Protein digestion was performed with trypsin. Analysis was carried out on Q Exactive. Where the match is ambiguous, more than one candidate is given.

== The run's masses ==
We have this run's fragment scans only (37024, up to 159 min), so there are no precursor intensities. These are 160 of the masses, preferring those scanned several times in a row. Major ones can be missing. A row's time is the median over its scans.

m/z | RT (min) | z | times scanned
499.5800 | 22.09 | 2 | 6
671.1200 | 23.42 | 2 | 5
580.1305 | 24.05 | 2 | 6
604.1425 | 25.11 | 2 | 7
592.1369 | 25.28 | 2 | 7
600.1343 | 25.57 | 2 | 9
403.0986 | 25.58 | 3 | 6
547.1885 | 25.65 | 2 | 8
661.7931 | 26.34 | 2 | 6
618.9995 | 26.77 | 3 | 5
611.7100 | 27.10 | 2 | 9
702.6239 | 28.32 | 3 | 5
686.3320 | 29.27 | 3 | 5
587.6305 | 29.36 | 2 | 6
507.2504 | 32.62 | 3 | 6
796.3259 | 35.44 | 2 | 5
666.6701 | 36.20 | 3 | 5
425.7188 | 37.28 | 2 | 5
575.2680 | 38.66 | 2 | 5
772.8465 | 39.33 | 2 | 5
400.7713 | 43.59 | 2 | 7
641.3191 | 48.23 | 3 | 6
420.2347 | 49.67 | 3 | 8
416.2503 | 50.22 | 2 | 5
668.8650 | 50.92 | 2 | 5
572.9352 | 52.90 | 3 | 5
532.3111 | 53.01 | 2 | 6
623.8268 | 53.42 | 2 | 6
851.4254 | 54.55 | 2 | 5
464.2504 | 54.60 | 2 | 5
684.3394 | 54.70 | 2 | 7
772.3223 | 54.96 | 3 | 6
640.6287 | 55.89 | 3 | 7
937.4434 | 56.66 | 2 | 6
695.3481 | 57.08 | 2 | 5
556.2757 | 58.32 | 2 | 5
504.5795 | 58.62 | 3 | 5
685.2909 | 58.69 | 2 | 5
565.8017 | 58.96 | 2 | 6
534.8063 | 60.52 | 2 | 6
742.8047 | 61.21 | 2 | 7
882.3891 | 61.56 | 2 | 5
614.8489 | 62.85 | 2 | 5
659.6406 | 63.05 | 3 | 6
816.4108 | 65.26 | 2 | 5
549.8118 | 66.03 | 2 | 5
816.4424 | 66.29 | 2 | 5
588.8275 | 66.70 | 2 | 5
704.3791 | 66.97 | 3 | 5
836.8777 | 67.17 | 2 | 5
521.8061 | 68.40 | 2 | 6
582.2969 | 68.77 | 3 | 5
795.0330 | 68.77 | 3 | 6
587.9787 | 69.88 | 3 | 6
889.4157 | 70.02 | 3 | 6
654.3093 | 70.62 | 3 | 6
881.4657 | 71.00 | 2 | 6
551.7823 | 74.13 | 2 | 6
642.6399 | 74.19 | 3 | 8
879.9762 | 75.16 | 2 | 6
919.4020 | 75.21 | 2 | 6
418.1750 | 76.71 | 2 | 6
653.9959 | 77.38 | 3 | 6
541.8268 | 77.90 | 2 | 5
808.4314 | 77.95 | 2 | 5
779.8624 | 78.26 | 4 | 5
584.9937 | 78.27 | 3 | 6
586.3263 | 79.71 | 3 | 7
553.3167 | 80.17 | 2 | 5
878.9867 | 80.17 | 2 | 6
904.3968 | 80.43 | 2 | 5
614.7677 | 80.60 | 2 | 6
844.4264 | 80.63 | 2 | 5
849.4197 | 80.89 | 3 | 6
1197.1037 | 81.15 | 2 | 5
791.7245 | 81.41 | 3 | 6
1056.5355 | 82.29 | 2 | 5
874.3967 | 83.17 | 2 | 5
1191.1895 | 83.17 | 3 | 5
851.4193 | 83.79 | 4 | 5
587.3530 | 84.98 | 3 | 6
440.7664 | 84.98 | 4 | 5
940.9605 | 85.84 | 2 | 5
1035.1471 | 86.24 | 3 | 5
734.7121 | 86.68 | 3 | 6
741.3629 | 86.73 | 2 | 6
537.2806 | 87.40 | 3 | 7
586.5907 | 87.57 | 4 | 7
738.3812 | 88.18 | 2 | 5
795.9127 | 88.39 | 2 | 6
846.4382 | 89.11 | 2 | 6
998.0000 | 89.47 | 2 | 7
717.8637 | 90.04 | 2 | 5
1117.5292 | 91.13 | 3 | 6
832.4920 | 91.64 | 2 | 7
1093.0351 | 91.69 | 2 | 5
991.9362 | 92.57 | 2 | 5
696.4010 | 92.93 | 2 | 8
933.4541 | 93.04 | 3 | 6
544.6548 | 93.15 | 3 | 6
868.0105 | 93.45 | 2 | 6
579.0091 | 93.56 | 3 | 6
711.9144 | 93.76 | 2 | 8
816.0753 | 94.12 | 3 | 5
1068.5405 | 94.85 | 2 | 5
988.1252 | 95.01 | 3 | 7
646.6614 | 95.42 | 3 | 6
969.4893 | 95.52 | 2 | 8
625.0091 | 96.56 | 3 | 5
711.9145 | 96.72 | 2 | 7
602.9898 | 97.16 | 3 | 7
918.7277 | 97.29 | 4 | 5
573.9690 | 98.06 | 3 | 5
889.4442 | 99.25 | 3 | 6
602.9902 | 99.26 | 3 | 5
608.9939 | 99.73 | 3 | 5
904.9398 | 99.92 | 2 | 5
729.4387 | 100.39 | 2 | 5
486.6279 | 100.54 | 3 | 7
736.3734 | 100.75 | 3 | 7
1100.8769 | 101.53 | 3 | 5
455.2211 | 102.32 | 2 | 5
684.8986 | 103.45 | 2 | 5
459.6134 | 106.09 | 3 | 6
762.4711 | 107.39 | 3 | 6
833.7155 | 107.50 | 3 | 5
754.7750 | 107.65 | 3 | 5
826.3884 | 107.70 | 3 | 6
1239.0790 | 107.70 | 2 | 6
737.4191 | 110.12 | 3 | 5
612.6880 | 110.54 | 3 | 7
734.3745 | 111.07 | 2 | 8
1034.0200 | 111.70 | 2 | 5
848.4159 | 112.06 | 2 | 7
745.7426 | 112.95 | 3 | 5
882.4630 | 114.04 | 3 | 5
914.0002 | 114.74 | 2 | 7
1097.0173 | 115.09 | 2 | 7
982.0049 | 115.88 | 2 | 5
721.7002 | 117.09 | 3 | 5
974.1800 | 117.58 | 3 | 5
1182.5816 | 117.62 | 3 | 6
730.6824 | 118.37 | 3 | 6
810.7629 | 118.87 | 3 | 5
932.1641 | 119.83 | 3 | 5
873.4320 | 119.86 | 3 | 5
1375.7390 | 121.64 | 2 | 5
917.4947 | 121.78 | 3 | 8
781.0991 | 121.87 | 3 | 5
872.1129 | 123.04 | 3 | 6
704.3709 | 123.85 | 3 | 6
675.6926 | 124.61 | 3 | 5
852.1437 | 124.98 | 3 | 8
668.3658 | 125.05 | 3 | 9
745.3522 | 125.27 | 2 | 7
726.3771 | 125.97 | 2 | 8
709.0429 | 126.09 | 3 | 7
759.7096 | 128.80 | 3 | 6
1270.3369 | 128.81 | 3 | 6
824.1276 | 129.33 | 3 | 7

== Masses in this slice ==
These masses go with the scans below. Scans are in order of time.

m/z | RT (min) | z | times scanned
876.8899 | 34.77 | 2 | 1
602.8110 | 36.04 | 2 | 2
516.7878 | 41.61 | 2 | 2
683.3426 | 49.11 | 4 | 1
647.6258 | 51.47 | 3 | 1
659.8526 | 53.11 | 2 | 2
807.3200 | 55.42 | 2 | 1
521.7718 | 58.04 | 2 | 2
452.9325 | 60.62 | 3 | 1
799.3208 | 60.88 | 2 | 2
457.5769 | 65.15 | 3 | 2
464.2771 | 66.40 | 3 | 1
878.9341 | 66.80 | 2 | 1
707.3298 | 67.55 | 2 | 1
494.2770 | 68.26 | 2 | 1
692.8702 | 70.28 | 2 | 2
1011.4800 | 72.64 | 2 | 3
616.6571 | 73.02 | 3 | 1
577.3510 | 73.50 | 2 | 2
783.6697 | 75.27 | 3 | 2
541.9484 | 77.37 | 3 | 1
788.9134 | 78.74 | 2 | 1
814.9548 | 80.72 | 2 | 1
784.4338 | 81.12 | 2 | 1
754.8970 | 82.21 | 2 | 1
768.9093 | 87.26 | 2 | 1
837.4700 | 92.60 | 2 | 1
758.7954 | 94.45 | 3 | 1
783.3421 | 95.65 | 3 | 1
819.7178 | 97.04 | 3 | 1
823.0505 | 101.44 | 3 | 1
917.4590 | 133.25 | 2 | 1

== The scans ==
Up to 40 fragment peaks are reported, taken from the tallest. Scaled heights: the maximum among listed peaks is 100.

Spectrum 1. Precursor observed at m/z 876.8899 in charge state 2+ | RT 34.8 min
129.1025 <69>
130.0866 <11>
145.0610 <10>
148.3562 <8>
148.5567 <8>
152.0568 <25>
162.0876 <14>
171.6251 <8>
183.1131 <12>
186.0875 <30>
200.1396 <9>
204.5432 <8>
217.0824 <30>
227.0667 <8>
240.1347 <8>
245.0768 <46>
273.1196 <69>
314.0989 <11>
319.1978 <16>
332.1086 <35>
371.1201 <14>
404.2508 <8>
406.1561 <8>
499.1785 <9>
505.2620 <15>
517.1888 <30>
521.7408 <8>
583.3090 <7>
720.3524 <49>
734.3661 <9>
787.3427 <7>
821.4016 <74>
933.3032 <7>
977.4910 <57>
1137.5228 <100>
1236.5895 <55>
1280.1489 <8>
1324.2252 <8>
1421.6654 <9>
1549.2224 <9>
Fragment matches: 319.20 -> y(3) +TAK, 505.26 -> y(5) +GE, 720.35 -> y(7) +SQ, 821.40 -> y(8) +T, 977.49 -> y(10) +GV, 1137.52 -> y(11) +C[Carbamidomethyl], 1236.59 -> y(12) +V, 1421.67 -> y(14) +GQ, 245.08 -> b(2) +DE, 332.11 -> b(3) +S, 517.19 -> b(5) +GQ, 129.10 -> y(1)-H2O, 130.09 -> y(1)-NH3, 200.14 -> y(2)-H2O, 227.07 -> b(2)-H2O, 314.10 -> b(3)-H2O, 371.12 -> b(4)-H2O, 499.18 -> b(5)-H2O, 217.08 -> a(2), 145.06 -> internal SG, 186.09 -> internal GQ, 273.12 -> internal SGQ
Rank 1: DESGQVC[Carbamidomethyl]GVTSQGETAK
Probability correct: 99%

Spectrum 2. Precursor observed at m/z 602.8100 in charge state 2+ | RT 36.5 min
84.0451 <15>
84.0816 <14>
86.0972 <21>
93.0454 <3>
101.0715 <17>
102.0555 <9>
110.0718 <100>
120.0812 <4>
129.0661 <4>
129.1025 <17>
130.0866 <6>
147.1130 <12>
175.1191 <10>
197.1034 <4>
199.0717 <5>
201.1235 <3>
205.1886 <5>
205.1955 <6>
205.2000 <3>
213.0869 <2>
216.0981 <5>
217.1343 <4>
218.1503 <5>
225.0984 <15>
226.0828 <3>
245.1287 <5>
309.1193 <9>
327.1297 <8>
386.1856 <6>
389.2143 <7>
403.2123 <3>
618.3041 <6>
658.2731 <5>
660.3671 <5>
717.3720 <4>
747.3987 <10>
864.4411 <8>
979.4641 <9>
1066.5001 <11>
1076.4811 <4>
Fragment matches: 147.11 -> y(1) +K, 389.21 -> y(3) +NQ, 660.37 -> y(6) +ASI, 747.40 -> y(7) +S, 129.10 -> y(1)-H2O, 130.09 -> y(1)-NH3, 199.07 -> b(2)-H2O, 327.13 -> b(3)-H2O, 102.06 -> a(1), 84.05 -> immonium E-H2O, 84.08 -> immonium K-NH3, 86.10 -> immonium L/I, 101.07 -> immonium Q
Rank 1: ESQLSASINQK
Probability correct: 90%

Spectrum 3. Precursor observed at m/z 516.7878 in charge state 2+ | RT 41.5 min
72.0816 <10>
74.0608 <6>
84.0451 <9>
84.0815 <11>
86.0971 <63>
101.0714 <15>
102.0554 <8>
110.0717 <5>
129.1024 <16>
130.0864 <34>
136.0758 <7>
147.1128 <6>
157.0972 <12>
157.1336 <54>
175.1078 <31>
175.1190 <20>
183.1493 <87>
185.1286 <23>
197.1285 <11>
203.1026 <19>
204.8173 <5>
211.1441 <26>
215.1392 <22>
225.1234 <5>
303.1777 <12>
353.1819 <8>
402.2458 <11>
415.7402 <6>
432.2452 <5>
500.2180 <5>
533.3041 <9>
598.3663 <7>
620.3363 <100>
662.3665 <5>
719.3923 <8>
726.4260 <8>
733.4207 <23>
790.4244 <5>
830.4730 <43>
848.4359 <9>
Fragment matches: 175.12 -> y(1) +R, 533.30 -> y(5), 620.34 -> y(6) +S, 733.42 -> y(7) +I, 830.47 -> y(8) +P, 415.74 -> y(8)(2+), 203.10 -> b(2) +TT, 74.06 -> a(1), 175.11 -> a(2), 157.13 -> internal LA-CO, 183.15 -> internal PI-CO, 185.13 -> internal LA, 211.14 -> internal PI, 86.10 -> immonium L/I
Rank 1: TTPISSSLAR
Probability correct: 90%

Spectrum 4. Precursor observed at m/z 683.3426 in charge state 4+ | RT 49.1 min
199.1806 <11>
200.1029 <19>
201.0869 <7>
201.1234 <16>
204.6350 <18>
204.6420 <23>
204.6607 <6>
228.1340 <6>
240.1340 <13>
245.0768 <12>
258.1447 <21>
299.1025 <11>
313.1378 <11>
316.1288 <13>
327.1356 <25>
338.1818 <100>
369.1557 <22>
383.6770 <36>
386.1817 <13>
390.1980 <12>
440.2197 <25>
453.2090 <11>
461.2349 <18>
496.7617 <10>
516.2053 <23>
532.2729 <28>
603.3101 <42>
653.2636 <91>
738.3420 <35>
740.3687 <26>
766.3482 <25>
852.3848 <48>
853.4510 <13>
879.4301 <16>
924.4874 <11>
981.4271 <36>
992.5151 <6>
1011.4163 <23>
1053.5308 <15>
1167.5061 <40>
Fragment matches: 390.20 -> y(3) +NEK, 461.23 -> y(4) +A, 532.27 -> y(5) +A, 603.31 -> y(6) +A, 740.37 -> y(7) +H, 853.45 -> y(8) +L, 924.49 -> y(9) +A, 1053.53 -> y(10) +E, 516.21 -> b(4), 653.26 -> b(5) +H, 327.14 -> b(5)(2+), 766.35 -> b(6) +L, 383.68 -> b(6)(2+), 879.43 -> b(7) +L, 440.22 -> b(7)(2+), 992.52 -> b(8) +L, 496.76 -> b(8)(2+), 258.14 -> y(2)-H2O, 201.09 -> internal AE
Rank 1: ERDDHLLLAENDKQEALHAAANEK
Probability correct: 99%

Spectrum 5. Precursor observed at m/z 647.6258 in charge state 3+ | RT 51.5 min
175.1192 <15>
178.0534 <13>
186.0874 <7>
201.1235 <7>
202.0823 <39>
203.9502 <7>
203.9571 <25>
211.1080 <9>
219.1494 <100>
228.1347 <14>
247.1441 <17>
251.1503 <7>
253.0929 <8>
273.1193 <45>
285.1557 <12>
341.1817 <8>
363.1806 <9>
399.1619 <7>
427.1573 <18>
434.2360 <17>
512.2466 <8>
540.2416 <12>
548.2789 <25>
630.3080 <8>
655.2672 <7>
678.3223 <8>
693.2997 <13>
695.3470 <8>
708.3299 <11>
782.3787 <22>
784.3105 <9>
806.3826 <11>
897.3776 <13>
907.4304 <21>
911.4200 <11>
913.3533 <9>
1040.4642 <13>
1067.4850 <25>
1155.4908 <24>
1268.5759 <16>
Fragment matches: 175.12 -> y(1) +R, 434.24 -> y(4) +STA, 548.28 -> y(5) +N, 695.35 -> y(6) +F, 782.38 -> y(7) +S, 911.42 -> y(8) +E, 1040.46 -> y(9) +E, 1155.49 -> y(10) +D, 1268.58 -> y(11) +L, 247.14 -> b(2) +FV, 678.32 -> y(6)-NH3, 219.15 -> a(2), 202.08 -> internal NS, 251.15 -> internal HL, 253.09 -> internal DH, 427.16 -> internal SSDH
Rank 1: FVSSDHLDEESFNSTAR
Probability correct: 99%

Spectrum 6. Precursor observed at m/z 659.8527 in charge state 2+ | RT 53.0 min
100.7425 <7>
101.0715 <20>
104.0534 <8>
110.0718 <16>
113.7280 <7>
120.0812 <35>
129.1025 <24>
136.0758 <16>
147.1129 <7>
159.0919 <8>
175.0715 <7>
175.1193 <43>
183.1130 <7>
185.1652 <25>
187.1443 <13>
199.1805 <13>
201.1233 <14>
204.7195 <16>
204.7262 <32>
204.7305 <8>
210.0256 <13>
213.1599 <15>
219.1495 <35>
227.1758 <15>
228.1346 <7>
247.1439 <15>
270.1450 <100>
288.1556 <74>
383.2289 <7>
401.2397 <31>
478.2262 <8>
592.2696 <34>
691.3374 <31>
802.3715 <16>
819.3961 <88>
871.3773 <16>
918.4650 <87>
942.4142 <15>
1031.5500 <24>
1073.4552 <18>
Fragment matches: 175.12 -> y(1) +R, 478.23 -> y(4) +SSE, 592.27 -> y(5) +N, 691.34 -> y(6) +V, 819.40 -> y(7) +Q, 918.47 -> y(8) +V, 1031.55 -> y(9) +L, 175.07 -> b(2) +SS, 288.16 -> b(3) +L, 401.24 -> b(4) +L, 802.37 -> y(7)-NH3, 270.15 -> b(3)-H2O, 383.23 -> b(4)-H2O, 183.11 -> internal SL-H2O, 185.17 -> internal LV-CO, 199.18 -> internal LL-CO, 201.12 -> internal SL, 213.16 -> internal LV, 227.18 -> internal LL, 228.13 -> internal VQ, 101.07 -> immonium Q
Rank 1: SSLLVQVNSSER
Probability correct: 99%

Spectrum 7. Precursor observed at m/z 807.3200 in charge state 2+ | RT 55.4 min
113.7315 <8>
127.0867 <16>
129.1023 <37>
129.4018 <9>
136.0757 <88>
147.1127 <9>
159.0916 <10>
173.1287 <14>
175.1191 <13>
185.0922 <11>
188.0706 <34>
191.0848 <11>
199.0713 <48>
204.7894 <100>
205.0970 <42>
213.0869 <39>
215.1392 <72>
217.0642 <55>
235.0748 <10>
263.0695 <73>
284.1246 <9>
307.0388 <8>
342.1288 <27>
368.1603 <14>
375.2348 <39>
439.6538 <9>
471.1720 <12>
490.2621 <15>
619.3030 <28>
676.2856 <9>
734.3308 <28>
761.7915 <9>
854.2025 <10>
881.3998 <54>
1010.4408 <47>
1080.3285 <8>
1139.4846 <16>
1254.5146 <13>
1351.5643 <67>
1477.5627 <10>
Fragment matches: 175.12 -> y(1) +R, 375.23 -> y(3) +SL, 490.26 -> y(4) +D, 619.30 -> y(5) +E, 734.33 -> y(6) +D, 881.40 -> y(7) +F, 1010.44 -> y(8) +E, 1139.48 -> y(9) +E, 1254.51 -> y(10) +D, 1351.56 -> y(11) +P, 676.29 -> y(11)(2+), 263.07 -> b(2) +M[Oxidation]D, 199.07 -> b(2)-CH4SO, 235.07 -> a(2), 342.13 -> internal PDE, 471.17 -> internal PDEE
Rank 1: M[Oxidation]DPDEEFDEDSLR
Probability correct: 99%

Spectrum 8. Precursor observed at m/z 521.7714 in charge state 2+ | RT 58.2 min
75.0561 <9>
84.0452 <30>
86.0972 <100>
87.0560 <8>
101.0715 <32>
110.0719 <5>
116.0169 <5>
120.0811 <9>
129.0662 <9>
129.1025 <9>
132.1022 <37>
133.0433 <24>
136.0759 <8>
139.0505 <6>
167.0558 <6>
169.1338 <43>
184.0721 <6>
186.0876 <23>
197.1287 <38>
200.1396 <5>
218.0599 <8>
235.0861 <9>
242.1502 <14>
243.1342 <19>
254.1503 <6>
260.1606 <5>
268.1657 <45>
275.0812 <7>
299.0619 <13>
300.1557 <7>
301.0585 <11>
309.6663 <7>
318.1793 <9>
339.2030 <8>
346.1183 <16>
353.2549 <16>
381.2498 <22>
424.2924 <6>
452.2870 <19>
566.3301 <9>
Fragment matches: 132.10 -> y(1) +L, 260.16 -> y(2) +Q, 197.13 -> b(2) +PV, 268.17 -> b(3) +A, 381.25 -> b(4) +I, 452.29 -> b(5) +A, 566.33 -> b(6) +N, 242.15 -> y(2)-H2O, 243.13 -> y(2)-NH3, 300.16 -> y(3)-NH3, 169.13 -> a(2), 353.25 -> a(4), 424.29 -> a(5), 186.09 -> internal AN, 218.06 -> internal C[Carbamidomethyl]G, 275.08 -> internal NC[Carbamidomethyl], 346.12 -> internal ANC[Carbamidomethyl], 84.05 -> immonium Q-NH3, 86.10 -> immonium L/I, 87.06 -> immonium N, 101.07 -> immonium Q, 133.04 -> immonium C(cam)
Rank 1: PVAIANC[Carbamidomethyl]GQL
Probability correct: 99%

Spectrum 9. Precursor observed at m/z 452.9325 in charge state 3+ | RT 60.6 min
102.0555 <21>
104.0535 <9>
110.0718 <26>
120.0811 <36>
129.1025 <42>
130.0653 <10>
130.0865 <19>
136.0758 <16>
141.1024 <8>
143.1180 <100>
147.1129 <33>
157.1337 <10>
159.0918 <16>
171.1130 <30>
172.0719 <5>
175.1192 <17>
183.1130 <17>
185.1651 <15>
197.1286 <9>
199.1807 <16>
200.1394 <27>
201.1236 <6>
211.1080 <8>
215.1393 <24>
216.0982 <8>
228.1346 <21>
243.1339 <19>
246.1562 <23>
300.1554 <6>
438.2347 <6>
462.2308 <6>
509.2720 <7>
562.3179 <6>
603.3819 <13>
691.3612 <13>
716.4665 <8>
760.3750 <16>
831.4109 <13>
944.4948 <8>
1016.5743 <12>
Fragment matches: 147.11 -> y(1) +K, 603.38 -> y(5), 716.47 -> y(6) +L, 1016.57 -> y(9) +GNE, 228.13 -> b(2) +IN, 129.10 -> y(1)-H2O, 130.09 -> y(1)-NH3, 211.11 -> b(2)-NH3, 200.14 -> a(2), 102.06 -> immonium E
Rank 1: INLGNELTNLKK
Probability correct: 90%

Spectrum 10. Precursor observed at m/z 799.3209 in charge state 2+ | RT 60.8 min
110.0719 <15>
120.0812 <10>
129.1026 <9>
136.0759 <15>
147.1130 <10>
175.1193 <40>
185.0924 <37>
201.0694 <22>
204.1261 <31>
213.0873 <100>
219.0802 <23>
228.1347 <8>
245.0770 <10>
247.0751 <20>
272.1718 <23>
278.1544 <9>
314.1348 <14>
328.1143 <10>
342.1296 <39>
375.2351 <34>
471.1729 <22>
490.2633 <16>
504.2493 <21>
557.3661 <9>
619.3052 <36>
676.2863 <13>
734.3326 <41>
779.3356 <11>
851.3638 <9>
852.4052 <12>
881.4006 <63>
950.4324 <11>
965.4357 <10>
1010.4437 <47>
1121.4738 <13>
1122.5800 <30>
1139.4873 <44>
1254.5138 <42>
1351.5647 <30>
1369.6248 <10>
Against scan 7, the neutral mass is about 16.00 Da lighter. The peaks in common include scan 7's y(5), y(6), y(7), y(8), y(9), y(10), y(11) and y(11)(2+). Shifted by that mass: that scan's b(2) to 247.08.
Fragment matches: 175.12 -> y(1) +R, 375.24 -> y(3) +SL, 490.26 -> y(4) +D, 619.31 -> y(5) +E, 734.33 -> y(6) +D, 881.40 -> y(7) +F, 1010.44 -> y(8) +E, 1139.49 -> y(9) +E, 1254.51 -> y(10) +D, 1351.56 -> y(11) +P, 676.29 -> y(11)(2+), 247.08 -> b(2) +MD, 1121.47 -> y(9)-H2O, 219.08 -> a(2), 185.09 -> internal DP-CO, 213.09 -> internal DP, 245.08 -> internal DE, 328.11 -> internal DPD, 342.13 -> internal PDE, 471.17 -> internal PDEE, 120.08 -> immonium F
Rank 1: MDPDEEFDEDSLR
Probability correct: 99%

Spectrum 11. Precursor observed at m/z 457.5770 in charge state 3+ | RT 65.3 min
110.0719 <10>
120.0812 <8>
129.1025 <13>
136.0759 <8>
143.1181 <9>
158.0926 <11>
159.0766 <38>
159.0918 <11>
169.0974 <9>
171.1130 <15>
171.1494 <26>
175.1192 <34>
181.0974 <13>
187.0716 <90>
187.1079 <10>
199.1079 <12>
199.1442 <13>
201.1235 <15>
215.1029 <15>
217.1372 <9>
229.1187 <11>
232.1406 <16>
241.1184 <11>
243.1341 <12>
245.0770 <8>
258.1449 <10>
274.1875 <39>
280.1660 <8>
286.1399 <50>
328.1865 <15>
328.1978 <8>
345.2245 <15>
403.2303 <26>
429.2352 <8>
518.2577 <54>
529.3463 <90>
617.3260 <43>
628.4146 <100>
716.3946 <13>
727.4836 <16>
Fragment matches: 175.12 -> y(1) +R, 274.19 -> y(2) +V, 403.23 -> y(3) +E, 518.26 -> y(4) +D, 617.33 -> y(5) +V, 716.39 -> y(6) +V, 215.10 -> b(2) +VD, 328.19 -> b(3) +L, 158.09 -> y(1)-NH3, 187.11 -> a(2)
Rank 1: VDLEPTVVDEVR
Probability correct: 99%

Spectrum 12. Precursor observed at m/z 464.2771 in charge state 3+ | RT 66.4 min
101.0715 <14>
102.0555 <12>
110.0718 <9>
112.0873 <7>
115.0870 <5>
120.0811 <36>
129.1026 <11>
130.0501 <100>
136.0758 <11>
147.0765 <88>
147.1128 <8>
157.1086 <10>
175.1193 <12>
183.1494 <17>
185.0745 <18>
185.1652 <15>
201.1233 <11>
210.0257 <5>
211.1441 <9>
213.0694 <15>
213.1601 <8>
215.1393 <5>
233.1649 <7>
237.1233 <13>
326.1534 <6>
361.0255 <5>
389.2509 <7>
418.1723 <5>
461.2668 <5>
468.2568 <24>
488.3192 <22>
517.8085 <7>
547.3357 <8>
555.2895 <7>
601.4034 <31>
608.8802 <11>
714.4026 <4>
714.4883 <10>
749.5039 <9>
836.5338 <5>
Fragment matches: 147.08 -> y(1) +Q, 836.53 -> y(7), 468.26 -> b(4), 555.29 -> b(5) +S, 461.27 -> b(8)(2+) +PLR, 517.81 -> b(9)(2+) +L, 130.05 -> y(1)-NH3, 101.07 -> immonium Q, 112.09 -> immonium R-NH3
Rank 1: RPVDSPLRLPLQ
Probability correct: 85%
Other possibilities: something unlisted (confidence 15%)

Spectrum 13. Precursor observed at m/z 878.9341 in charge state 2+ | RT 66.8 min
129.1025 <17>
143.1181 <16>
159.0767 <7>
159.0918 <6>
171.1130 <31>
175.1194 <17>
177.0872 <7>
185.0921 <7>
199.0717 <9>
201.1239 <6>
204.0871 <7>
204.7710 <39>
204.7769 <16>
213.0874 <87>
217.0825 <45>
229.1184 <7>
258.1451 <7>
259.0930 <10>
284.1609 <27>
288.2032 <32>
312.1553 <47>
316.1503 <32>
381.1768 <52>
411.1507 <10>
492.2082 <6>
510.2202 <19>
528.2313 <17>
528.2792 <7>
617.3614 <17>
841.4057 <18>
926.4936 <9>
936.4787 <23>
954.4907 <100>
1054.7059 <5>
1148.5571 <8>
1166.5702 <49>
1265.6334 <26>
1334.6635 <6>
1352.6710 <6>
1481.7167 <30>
Fragment matches: 177.09 -> y(2) +AS, 259.09 -> b(2) +EE, 528.28 -> b(4) +LR, 841.41 -> b(7) +PES, 954.49 -> b(8) +L, 1166.57 -> b(10) +PD, 1265.63 -> b(11) +V, 1352.67 -> b(12) +S, 1481.72 -> b(13) +E, 159.08 -> y(2)-H2O, 258.15 -> y(3)-H2O, 936.48 -> b(8)-H2O, 1148.56 -> b(10)-H2O, 1334.66 -> b(12)-H2O, 926.49 -> a(8), 312.16 -> internal PDV, 316.15 -> internal VSE, 528.23 -> internal PDVSE
Rank 1: EELRPESLPDVSEVAS
Probability correct: 99%

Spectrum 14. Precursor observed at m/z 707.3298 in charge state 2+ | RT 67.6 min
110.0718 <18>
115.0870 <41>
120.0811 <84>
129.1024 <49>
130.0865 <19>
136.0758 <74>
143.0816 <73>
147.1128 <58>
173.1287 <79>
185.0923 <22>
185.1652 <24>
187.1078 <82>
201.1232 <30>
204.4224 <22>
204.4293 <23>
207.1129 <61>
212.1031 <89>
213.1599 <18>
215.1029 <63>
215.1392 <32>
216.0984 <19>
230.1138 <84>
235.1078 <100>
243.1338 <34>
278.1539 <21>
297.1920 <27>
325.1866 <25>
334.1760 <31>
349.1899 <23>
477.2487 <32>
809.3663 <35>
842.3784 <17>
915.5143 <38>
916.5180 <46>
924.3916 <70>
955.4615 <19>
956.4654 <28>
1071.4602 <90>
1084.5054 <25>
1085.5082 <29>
Fragment matches: 147.11 -> y(1) +K, 278.15 -> y(2) +M, 349.19 -> y(3) +A, 477.25 -> y(5) +GA, 809.37 -> y(8) +SNM, 924.39 -> y(9) +D, 1071.46 -> y(10) +F, 143.08 -> b(2) +AA, 230.11 -> b(3) +S, 129.10 -> y(1)-H2O, 130.09 -> y(1)-NH3, 212.10 -> b(3)-H2O, 325.19 -> b(4)-H2O, 115.09 -> a(2), 173.13 -> internal SL-CO, 201.12 -> internal SL, 120.08 -> immonium F
Rank 1: AASLFDSNMGAAMK
Probability correct: 99%

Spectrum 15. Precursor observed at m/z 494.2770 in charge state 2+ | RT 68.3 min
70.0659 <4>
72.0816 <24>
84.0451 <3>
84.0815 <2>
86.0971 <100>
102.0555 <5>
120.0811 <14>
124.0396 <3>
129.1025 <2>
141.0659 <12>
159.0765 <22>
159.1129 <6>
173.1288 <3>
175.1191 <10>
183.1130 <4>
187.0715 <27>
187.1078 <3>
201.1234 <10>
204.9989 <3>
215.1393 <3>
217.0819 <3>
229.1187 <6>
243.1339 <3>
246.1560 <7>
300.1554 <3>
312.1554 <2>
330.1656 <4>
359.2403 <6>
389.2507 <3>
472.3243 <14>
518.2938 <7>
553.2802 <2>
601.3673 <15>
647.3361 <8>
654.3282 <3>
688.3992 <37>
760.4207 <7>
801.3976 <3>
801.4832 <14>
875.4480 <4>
Fragment matches: 175.12 -> y(1) +R, 246.16 -> y(2) +A, 359.24 -> y(3) +L, 472.32 -> y(4) +L, 601.37 -> y(5) +E, 688.40 -> y(6) +S, 801.48 -> y(7) +L, 187.07 -> b(2) +GE, 300.16 -> b(3) +L, 159.08 -> a(2), 173.13 -> internal LS-CO, 183.11 -> internal LS-H2O, 201.12 -> internal LS, 215.14 -> internal EL-CO, 217.08 -> internal SE, 243.13 -> internal EL, 312.16 -> internal ELS-H2O, 330.17 -> internal ELS, 84.05 -> immonium E-H2O, 86.10 -> immonium L/I, 102.06 -> immonium E
Rank 1: GELSELLAR
Probability correct: 99%

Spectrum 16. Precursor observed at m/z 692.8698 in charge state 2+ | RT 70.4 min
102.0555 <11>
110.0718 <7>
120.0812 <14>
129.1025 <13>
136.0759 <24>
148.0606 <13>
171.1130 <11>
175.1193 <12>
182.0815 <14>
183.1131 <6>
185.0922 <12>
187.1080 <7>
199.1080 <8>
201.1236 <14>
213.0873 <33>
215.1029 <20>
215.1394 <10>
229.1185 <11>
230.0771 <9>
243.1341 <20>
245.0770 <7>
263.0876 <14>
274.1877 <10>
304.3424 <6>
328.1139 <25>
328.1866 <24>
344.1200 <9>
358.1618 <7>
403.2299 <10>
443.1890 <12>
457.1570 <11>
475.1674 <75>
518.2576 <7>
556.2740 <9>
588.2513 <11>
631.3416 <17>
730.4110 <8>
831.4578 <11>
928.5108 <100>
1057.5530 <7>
Fragment matches: none made
Rank 1: no confident match

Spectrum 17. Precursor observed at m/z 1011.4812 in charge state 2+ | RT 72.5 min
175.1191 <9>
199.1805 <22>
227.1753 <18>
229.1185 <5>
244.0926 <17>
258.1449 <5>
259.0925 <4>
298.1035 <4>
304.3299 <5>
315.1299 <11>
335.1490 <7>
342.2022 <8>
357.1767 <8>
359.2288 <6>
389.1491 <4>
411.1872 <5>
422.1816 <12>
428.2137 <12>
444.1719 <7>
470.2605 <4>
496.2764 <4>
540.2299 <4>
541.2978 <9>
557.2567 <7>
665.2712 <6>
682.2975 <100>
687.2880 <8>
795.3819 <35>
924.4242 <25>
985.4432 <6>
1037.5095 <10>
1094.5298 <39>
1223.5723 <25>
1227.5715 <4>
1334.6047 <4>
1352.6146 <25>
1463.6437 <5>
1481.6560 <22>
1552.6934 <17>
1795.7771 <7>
Fragment matches: 175.12 -> y(1) +R, 335.15 -> y(2) +C[Carbamidomethyl], 422.18 -> y(3) +S, 682.30 -> y(5) +PY, 795.38 -> y(6) +L, 924.42 -> y(7) +E, 1037.51 -> y(8) +L, 1094.53 -> y(9) +G, 1223.57 -> y(10) +E, 1352.61 -> y(11) +E, 1481.66 -> y(12) +E, 1552.69 -> y(13) +A, 1795.78 -> y(15) +DQ, 227.18 -> b(2) +IL, 342.20 -> b(3) +D, 470.26 -> b(4) +Q, 541.30 -> b(5) +A, 985.44 -> b(9), 1227.57 -> b(11) +LE, 665.27 -> y(5)-NH3, 1334.60 -> y(11)-H2O, 1463.64 -> y(12)-H2O, 199.18 -> a(2), 229.12 -> internal LD, 244.09 -> internal DQ, 259.09 -> internal EE, 315.13 -> internal DQA, 357.18 -> internal LDQ, 428.21 -> internal LDQA, 444.17 -> internal DQAE
Rank 1: ILDQAEEEGLELPYSC[Carbamidomethyl]R
Probability correct: 99%

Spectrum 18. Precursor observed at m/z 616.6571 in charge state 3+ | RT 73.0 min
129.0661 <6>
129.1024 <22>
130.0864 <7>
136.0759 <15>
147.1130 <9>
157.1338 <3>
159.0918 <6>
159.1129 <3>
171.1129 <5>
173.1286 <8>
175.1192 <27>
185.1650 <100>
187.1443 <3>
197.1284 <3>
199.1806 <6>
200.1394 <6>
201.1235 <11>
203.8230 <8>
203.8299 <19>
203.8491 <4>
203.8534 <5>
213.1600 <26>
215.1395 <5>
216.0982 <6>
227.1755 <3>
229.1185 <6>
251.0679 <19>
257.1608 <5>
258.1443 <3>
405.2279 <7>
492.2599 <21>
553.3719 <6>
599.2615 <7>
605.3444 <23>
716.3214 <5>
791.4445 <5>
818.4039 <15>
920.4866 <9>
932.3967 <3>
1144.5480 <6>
Fragment matches: 175.12 -> y(1) +R, 405.23 -> y(3) +MV, 492.26 -> y(4) +S, 605.34 -> y(5) +L, 791.44 -> y(7) +SV, 920.49 -> y(8) +E, 818.40 -> y(14)(2+), 213.16 -> b(2) +LV, 1144.55 -> b(10), 257.16 -> y(2)-NH3, 185.17 -> a(2), 173.13 -> internal LS-CO, 201.12 -> internal LS, 229.12 -> internal VE
Rank 1: LVEESRVDESVLSMVR
Probability correct: 99%

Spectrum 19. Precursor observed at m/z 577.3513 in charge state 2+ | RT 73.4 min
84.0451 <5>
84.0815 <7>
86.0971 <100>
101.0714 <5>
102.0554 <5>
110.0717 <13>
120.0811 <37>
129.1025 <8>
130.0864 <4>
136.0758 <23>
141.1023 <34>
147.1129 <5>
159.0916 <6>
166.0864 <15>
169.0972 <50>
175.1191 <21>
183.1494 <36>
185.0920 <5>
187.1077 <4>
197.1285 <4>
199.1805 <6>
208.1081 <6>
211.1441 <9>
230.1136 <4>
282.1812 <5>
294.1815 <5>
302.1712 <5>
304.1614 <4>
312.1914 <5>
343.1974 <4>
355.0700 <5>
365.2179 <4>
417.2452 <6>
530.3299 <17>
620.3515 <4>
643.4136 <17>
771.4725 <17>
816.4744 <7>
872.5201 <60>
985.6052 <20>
Fragment matches: 175.12 -> y(1) +R, 304.16 -> y(2) +E, 417.25 -> y(3) +I, 530.33 -> y(4) +L, 643.41 -> y(5) +L, 771.47 -> y(6) +Q, 872.52 -> y(7) +T, 985.61 -> y(8) +I, 169.10 -> b(2) +AP, 282.18 -> b(3) +I, 365.22 -> b(4)-H2O, 141.10 -> a(2), 183.15 -> internal PI-CO, 211.14 -> internal PI, 230.11 -> internal TQ, 294.18 -> internal PIT-H2O, 312.19 -> internal PIT, 343.20 -> internal ITQ, 84.05 -> immonium E-H2O, 86.10 -> immonium L/I, 101.07 -> immonium Q, 102.06 -> immonium E
Rank 1: APITQLLIER
Probability correct: 75%
Other possibilities: something unlisted (confidence 25%)

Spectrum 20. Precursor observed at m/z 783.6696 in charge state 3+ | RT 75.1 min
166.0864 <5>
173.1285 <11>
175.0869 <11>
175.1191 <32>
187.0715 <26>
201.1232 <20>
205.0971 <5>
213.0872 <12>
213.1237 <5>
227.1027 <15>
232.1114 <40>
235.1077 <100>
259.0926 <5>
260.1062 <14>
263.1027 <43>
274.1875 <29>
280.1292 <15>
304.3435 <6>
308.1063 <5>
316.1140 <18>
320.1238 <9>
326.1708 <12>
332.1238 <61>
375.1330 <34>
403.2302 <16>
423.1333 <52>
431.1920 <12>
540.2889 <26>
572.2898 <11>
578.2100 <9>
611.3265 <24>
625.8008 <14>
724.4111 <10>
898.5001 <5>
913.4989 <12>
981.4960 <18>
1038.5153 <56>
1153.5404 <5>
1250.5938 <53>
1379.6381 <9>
Fragment matches: 175.12 -> y(1) +R, 274.19 -> y(2) +V, 403.23 -> y(3) +E, 540.29 -> y(4) +H, 611.33 -> y(5) +A, 724.41 -> y(6) +L, 981.50 -> y(8) +PC[Carbamidomethyl], 1038.52 -> y(9) +G, 1153.54 -> y(10) +D, 1250.59 -> y(11) +P, 625.80 -> y(11)(2+), 1379.64 -> y(12) +E, 263.10 -> b(2) +DF, 423.13 -> b(3) +C[Carbamidomethyl], 235.11 -> a(2), 187.07 -> internal GE, 205.10 -> internal FG, 213.09 -> internal PD, 227.10 -> internal EP, 232.11 -> internal C[Carbamidomethyl]V-CO, 259.09 -> internal EE, 260.11 -> internal C[Carbamidomethyl]V, 308.11 -> internal FC[Carbamidomethyl], 316.11 -> internal GEE, 320.12 -> internal DFG, 375.13 -> internal C[Carbamidomethyl]VD
Rank 1: DFC[Carbamidomethyl]VDFGEEPDGPC[Carbamidomethyl]LAHEVR
Probability correct: 99%

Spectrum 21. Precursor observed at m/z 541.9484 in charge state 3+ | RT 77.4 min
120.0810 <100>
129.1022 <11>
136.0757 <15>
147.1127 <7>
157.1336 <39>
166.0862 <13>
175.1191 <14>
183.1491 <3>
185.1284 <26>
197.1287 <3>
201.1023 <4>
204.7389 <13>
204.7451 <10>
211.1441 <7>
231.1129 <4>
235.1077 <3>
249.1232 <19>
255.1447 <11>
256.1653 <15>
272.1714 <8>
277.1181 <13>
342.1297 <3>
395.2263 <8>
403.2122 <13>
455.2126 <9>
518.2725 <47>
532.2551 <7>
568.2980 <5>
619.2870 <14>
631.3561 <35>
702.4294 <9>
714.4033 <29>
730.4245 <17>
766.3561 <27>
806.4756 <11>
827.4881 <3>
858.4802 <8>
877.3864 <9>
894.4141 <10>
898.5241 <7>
Fragment matches: 175.12 -> y(1) +R, 272.17 -> y(2) +P, 403.21 -> y(3) +M, 532.26 -> y(4) +E, 619.29 -> y(5) +S, 766.36 -> y(6) +F, 894.41 -> y(7) +Q, 518.27 -> b(4), 631.36 -> b(5) +I, 730.42 -> b(6) +V, 858.48 -> b(7) +Q, 255.14 -> y(2)-NH3, 877.39 -> y(7)-NH3, 702.43 -> a(6), 235.11 -> internal FS, 120.08 -> immonium F
Rank 1: RFVDIVQFSEMPR
Probability correct: 99%

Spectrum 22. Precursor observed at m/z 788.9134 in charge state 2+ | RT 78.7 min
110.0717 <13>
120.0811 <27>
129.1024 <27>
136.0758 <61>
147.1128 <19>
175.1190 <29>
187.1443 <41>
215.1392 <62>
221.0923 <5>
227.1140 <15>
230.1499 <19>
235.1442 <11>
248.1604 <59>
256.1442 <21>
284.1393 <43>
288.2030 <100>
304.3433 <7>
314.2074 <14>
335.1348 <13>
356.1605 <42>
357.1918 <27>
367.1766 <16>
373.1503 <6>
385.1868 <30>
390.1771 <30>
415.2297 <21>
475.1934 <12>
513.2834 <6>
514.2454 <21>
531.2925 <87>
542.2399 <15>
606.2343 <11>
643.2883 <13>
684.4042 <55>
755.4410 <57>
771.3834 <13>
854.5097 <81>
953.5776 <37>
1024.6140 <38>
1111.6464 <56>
Fragment matches: 175.12 -> y(1) +R, 288.20 -> y(2) +I, 684.40 -> y(6), 755.44 -> y(7) +A, 854.51 -> y(8) +V, 953.58 -> y(9) +V, 1024.61 -> y(10) +A, 1111.65 -> y(11) +S, 221.09 -> b(2) +YG, 335.13 -> b(4) +GG, 606.23 -> b(7)-H2O, 136.08 -> immonium Y
Rank 1: YGGGMSAVVAPIADIR
Probability correct: 99%

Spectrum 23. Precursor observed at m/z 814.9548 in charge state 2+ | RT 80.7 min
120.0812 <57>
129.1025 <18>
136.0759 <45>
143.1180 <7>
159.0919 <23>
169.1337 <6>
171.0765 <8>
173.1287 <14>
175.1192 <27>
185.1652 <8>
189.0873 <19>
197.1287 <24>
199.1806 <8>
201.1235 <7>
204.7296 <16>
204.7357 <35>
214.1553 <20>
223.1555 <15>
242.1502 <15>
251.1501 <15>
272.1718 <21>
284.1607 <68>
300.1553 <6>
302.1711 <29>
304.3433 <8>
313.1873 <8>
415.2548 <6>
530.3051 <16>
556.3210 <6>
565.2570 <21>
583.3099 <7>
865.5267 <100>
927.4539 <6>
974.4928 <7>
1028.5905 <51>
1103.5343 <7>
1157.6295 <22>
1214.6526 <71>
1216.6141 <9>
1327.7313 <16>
Fragment matches: 175.12 -> y(1) +R, 272.17 -> y(2) +P, 556.32 -> y(5) +QGV, 865.53 -> y(8) +PVI, 1028.59 -> y(9) +Y, 1157.63 -> y(10) +Q[Deamidated], 1214.65 -> y(11) +G, 1327.73 -> y(12) +L, 189.09 -> b(2) +TS, 302.17 -> b(3) +L, 415.25 -> b(4) +L, 171.08 -> b(2)-H2O, 284.16 -> b(3)-H2O, 583.31 -> b(6)-H2O, 169.13 -> internal PV-CO, 173.13 -> internal SL-CO, 197.13 -> internal PV, 201.12 -> internal SL, 214.16 -> internal IQ-CO, 242.15 -> internal IQ, 300.16 -> internal LGQ[Deamidated], 136.08 -> immonium Y
Rank 1: TSLLGQ[Deamidated]YPVIQGVPR
Probability correct: 99%

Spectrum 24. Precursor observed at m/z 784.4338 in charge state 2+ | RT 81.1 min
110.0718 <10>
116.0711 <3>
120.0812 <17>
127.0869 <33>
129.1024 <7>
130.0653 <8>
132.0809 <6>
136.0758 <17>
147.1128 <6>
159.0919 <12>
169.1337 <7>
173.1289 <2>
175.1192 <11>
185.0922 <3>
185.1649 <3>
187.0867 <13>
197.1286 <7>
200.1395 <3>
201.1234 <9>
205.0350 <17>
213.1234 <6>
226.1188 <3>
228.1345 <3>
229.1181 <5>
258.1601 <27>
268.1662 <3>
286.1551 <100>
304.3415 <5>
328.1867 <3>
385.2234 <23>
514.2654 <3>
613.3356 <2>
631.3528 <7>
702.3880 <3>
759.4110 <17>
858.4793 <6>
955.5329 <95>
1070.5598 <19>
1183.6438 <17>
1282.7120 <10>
Fragment matches: 175.12 -> y(1) +R, 631.35 -> y(6), 702.39 -> y(7) +A, 759.41 -> y(8) +G, 858.48 -> y(9) +V, 955.53 -> y(10) +P, 1070.56 -> y(11) +D, 1183.64 -> y(12) +L, 1282.71 -> y(13) +V, 286.16 -> b(2) +VW, 385.22 -> b(3) +V, 613.34 -> b(5) +LD, 258.16 -> a(2), 169.13 -> internal PV-CO, 197.13 -> internal PV, 200.14 -> internal NI-CO, 201.12 -> internal LD-CO, 228.13 -> internal NI, 229.12 -> internal LD, 328.19 -> internal VLD, 514.27 -> internal WVLD, 159.09 -> immonium W
Rank 1: VWVLDPVGAGATNIR
Probability correct: 99%

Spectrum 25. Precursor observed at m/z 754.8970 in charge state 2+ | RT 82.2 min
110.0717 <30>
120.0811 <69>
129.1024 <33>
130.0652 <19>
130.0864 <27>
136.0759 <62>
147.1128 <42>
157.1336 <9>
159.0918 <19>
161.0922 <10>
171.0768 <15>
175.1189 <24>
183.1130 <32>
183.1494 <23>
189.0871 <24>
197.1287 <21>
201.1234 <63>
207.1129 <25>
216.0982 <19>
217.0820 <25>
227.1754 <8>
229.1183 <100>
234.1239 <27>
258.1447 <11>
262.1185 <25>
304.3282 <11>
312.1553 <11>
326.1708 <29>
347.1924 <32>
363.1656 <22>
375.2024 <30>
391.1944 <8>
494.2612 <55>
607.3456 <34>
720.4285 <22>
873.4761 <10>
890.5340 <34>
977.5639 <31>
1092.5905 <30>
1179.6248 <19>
Fragment matches: 147.11 -> y(1) +K, 347.19 -> y(3) +AE, 494.26 -> y(4) +F, 607.35 -> y(5) +L, 720.43 -> y(6) +I, 890.53 -> y(8) +GL, 977.56 -> y(9) +S, 1092.59 -> y(10) +D, 1179.62 -> y(11) +S, 229.12 -> b(2) +LD, 129.10 -> y(1)-H2O, 130.09 -> y(1)-NH3, 258.14 -> y(2)-H2O, 312.16 -> b(3)-H2O, 201.12 -> a(2), 161.09 -> internal TS-CO, 171.08 -> internal TS-H2O, 189.09 -> internal TS, 217.08 -> internal DT, 227.18 -> internal LI, 120.08 -> immonium F
Rank 1: LDTSDSGLILFAEK
Probability correct: 99%

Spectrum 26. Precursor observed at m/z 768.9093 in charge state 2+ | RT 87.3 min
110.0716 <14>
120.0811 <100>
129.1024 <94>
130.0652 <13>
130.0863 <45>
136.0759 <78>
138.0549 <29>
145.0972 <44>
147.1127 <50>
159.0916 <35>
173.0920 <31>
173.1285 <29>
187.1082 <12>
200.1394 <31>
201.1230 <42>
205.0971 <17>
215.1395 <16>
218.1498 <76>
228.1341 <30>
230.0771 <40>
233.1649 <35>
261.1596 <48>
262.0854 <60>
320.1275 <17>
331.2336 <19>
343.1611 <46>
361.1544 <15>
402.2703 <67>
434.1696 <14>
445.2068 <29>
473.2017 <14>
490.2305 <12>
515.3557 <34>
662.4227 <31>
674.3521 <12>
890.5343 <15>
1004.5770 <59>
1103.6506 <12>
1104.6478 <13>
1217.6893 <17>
Fragment matches: 147.11 -> y(1) +K, 218.15 -> y(2) +A, 331.23 -> y(3) +I, 402.27 -> y(4) +A, 515.36 -> y(5) +L, 662.42 -> y(6) +F, 890.53 -> y(8) +DI, 1004.58 -> y(9) +N, 1103.65 -> y(10) +V, 1217.69 -> y(11) +N, 173.09 -> b(2) +TA, 320.13 -> b(3) +M[Oxidation], 434.17 -> b(4) +N, 129.10 -> y(1)-H2O, 130.09 -> y(1)-NH3, 200.14 -> y(2)-H2O, 201.12 -> y(2)-NH3, 674.35 -> y(12)-NH3(2+), 145.10 -> a(2), 230.08 -> internal ND, 233.16 -> internal IF-CO, 261.16 -> internal IF, 262.09 -> internal M[Oxidation]N, 343.16 -> internal NDI, 361.15 -> internal M[Oxidation]NV, 490.23 -> internal NDIF, 120.08 -> immonium F, 1104.65 -> y(10) isotope
Rank 1: TAM[Oxidation]NVNDIFLAIAK
Probability correct: 99%

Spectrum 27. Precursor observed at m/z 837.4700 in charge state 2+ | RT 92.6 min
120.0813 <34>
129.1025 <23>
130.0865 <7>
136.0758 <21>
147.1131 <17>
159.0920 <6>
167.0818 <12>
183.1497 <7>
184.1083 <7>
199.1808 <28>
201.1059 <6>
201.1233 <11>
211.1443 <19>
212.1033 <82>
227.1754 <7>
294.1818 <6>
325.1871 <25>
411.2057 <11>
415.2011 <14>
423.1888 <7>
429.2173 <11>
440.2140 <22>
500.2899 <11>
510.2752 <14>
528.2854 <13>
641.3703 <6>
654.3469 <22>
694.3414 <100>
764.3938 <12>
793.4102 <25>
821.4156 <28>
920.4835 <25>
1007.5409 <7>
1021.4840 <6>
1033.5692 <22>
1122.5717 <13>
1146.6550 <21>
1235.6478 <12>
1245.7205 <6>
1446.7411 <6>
Fragment matches: 147.11 -> y(1) +K, 294.18 -> y(2) +F, 764.39 -> y(7), 821.42 -> y(8) +G, 920.48 -> y(9) +V, 1033.57 -> y(10) +I, 1146.66 -> y(11) +I, 1245.72 -> y(12) +V, 211.14 -> b(2) +LP, 429.22 -> b(4) +MS, 528.29 -> b(5) +V, 641.37 -> b(6) +I, 129.10 -> y(1)-H2O, 130.09 -> y(1)-NH3, 510.28 -> b(5)-H2O, 183.15 -> a(2), 500.29 -> a(5), 415.20 -> internal PMSV, 120.08 -> immonium F
Rank 1: LPMSVIIVGVGQADFK
Probability correct: 99%

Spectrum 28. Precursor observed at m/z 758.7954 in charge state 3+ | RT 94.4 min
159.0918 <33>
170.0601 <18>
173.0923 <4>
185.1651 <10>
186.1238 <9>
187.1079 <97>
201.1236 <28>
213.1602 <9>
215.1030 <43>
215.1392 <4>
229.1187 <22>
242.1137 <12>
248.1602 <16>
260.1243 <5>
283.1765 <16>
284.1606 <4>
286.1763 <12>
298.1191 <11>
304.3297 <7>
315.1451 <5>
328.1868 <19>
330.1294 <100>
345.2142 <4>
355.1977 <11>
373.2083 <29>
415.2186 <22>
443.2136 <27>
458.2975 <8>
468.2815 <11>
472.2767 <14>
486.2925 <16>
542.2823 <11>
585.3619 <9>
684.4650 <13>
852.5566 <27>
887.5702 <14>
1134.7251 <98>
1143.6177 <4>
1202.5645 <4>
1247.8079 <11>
Fragment matches: 248.16 -> y(2) +TK, 684.47 -> y(6), 852.56 -> y(8) +PA, 1134.73 -> y(11) +PGK, 1247.81 -> y(12) +I, 215.10 -> b(2) +DV, 330.13 -> b(3) +D, 443.21 -> b(4) +I, 542.28 -> b(5) +V, 187.11 -> a(2), 415.22 -> a(4), 173.09 -> internal TA, 185.17 -> internal IV-CO, 186.12 -> internal GK, 201.12 -> internal IS, 213.16 -> internal IV, 215.14 -> internal IT, 229.12 -> internal DI, 242.11 -> internal STA-H2O, 260.12 -> internal STA, 283.18 -> internal PGK, 286.18 -> internal TAL, 328.19 -> internal VDI, 373.21 -> internal ISTA
Rank 1: DVDIVISTALIPGKPAPLLITK
Probability correct: 90%

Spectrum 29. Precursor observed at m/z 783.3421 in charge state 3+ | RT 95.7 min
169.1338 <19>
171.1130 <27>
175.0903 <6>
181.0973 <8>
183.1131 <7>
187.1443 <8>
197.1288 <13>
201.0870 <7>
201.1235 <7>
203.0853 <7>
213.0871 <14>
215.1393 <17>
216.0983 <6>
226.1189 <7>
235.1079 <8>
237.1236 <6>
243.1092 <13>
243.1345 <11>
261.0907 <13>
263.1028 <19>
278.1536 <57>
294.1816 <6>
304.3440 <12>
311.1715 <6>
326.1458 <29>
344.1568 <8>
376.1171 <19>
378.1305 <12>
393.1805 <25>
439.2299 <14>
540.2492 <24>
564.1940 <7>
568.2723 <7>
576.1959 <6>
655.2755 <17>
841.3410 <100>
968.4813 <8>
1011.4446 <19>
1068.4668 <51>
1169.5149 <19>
Fragment matches: 278.15 -> y(2) +MK, 393.18 -> y(3) +D, 540.25 -> y(4) +F, 655.28 -> y(5) +D, 841.34 -> y(7) +GE, 1011.44 -> y(9) +GL, 1068.47 -> y(10) +G, 1169.51 -> y(11) +T, 243.11 -> b(3) +GGQ, 344.16 -> b(4) +T, 326.15 -> b(4)-H2O, 439.23 -> b(5)-H2O, 568.27 -> b(6)-H2O, 171.11 -> internal GL, 175.09 -> internal AM-CO, 187.14 -> internal TI-CO, 197.13 -> internal TI-H2O, 201.09 -> internal EA, 203.09 -> internal AM, 215.14 -> internal TI, 216.10 -> internal TGG, 235.11 -> internal DF-CO, 243.13 -> internal IE, 261.09 -> internal ME, 263.10 -> internal DF, 376.12 -> internal MED, 378.13 -> internal DFD
Rank 1: GGQTIEAMEDFTGGLGEDFDMK
Probability correct: 90%

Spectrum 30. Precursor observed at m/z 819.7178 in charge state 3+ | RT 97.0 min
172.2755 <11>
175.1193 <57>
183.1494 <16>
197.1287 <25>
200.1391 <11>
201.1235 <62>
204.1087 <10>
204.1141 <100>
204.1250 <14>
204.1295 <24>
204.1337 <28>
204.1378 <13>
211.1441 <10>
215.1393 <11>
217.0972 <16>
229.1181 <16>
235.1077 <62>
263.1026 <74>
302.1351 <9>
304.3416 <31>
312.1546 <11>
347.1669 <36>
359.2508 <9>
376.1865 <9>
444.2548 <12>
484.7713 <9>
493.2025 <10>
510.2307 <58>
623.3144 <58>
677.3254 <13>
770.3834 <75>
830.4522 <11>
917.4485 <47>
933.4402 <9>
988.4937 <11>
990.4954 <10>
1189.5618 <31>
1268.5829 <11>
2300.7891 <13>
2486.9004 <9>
Fragment matches: 175.12 -> y(1) +R, 347.17 -> y(3) +GD, 510.23 -> y(4) +Y, 623.31 -> y(5) +L, 770.38 -> y(6) +F, 917.45 -> y(7) +F, 1189.56 -> y(10) +GSQ, 933.44 -> y(15)(2+), 263.10 -> b(2) +FD, 376.19 -> b(3) +L, 990.50 -> b(8), 1268.58 -> b(10) +YD, 493.20 -> y(4)-NH3, 235.11 -> a(2), 197.13 -> internal LT-H2O, 201.12 -> internal DL-CO, 215.14 -> internal LT, 229.12 -> internal DL
Rank 1: FDLTDIREYDGSQFFLYGDR
Probability correct: 99%

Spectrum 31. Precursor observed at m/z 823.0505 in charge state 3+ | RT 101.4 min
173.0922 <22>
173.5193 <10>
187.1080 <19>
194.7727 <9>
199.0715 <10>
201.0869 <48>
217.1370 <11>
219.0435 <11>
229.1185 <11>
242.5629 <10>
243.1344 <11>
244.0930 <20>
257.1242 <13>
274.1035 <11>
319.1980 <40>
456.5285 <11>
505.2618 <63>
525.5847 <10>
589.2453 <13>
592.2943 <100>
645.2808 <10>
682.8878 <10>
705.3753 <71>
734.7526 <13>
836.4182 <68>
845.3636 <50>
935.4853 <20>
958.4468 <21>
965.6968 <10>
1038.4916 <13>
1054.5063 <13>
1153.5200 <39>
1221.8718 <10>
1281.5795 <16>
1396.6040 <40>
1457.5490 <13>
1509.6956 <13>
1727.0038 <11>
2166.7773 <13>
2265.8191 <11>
Fragment matches: 319.20 -> y(3) +TAK, 505.26 -> y(5) +GE, 592.29 -> y(6) +S, 705.38 -> y(7) +L, 836.42 -> y(8) +M, 935.49 -> y(9) +V, 1038.49 -> y(10) +C, 1153.52 -> y(11) +D, 1281.58 -> y(13) +GA, 1396.60 -> y(14) +D, 1509.70 -> y(15) +L, 201.09 -> b(2) +AE, 589.25 -> b(6), 845.36 -> b(9) +ANA, 958.45 -> b(10) +I, 1054.51 -> b(11)-NH3, 173.09 -> a(2), 219.04 -> internal DC, 229.12 -> internal LD, 244.09 -> internal DGA, 257.12 -> internal ANA, 274.10 -> internal SGE
Rank 1: AESSDVANAILDGADCVMLSGETAK
Probability correct: 99%

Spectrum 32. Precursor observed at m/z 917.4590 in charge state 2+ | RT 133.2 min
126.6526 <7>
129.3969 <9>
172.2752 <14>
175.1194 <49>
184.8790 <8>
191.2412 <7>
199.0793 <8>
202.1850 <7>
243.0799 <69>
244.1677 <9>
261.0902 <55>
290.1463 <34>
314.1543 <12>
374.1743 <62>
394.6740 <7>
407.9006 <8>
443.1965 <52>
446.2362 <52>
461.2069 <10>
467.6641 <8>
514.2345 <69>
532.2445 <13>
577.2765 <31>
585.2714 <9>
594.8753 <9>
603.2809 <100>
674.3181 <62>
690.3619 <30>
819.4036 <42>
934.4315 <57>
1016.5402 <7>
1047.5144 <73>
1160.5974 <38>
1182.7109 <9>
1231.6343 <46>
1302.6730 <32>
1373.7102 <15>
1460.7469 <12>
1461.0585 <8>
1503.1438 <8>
Fragment matches: 175.12 -> y(1) +R, 290.15 -> y(2) +D, 446.24 -> y(4) +GV, 577.28 -> y(5) +M, 690.36 -> y(6) +L, 819.40 -> y(7) +E, 934.43 -> y(8) +D, 1047.51 -> y(9) +L, 1160.60 -> y(10) +L, 1231.63 -> y(11) +A, 1302.67 -> y(12) +A, 1373.71 -> y(13) +A, 1460.75 -> y(14) +S, 261.09 -> b(2) +[Acetyl]-SM, 374.17 -> b(3) +L, 461.21 -> b(4) +S, 532.24 -> b(5) +A, 603.28 -> b(6) +A, 674.32 -> b(7) +A, 243.08 -> b(2)-H2O, 443.20 -> b(4)-H2O, 514.23 -> b(5)-H2O, 585.27 -> b(6)-H2O
Rank 1: [Acetyl]-SMLSAAALLDELMGVDR
Probability correct: 99%

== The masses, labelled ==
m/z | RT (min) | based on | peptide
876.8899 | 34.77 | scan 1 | DESGQVC[Carbamidomethyl]GVTSQGETAK
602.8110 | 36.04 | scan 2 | ESQLSASINQK
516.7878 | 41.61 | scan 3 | TTPISSSLAR
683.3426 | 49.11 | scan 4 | ERDDHLLLAENDKQEALHAAANEK
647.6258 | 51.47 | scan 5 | FVSSDHLDEESFNSTAR
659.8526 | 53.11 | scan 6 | SSLLVQVNSSER
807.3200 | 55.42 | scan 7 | M[Oxidation]DPDEEFDEDSLR
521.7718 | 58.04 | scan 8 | PVAIANC[Carbamidomethyl]GQL
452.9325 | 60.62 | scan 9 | INLGNELTNLKK
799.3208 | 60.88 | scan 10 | MDPDEEFDEDSLR
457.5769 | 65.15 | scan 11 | VDLEPTVVDEVR
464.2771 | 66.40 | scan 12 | RPVDSPLRLPLQ
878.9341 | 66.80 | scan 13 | EELRPESLPDVSEVAS
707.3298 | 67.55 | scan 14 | AASLFDSNMGAAMK
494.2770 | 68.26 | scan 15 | GELSELLAR
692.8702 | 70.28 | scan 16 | unknown
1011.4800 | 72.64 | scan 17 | ILDQAEEEGLELPYSC[Carbamidomethyl]R
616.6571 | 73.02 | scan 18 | LVEESRVDESVLSMVR
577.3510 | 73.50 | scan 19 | APITQLLIER (uncertain)
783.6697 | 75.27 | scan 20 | DFC[Carbamidomethyl]VDFGEEPDGPC[Carbamidomethyl]LAHEVR
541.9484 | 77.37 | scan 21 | RFVDIVQFSEMPR
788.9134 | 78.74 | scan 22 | YGGGMSAVVAPIADIR
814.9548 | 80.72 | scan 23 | TSLLGQ[Deamidated]YPVIQGVPR
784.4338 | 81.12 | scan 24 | VWVLDPVGAGATNIR
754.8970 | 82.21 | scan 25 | LDTSDSGLILFAEK
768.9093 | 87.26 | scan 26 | TAM[Oxidation]NVNDIFLAIAK
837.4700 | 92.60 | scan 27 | LPMSVIIVGVGQADFK
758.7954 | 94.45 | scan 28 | DVDIVISTALIPGKPAPLLITK
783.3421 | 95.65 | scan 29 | GGQTIEAMEDFTGGLGEDFDMK
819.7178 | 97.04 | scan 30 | FDLTDIREYDGSQFFLYGDR
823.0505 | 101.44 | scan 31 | AESSDVANAILDGADCVMLSGETAK
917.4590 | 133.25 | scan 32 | [Acetyl]-SMLSAAALLDELMGVDR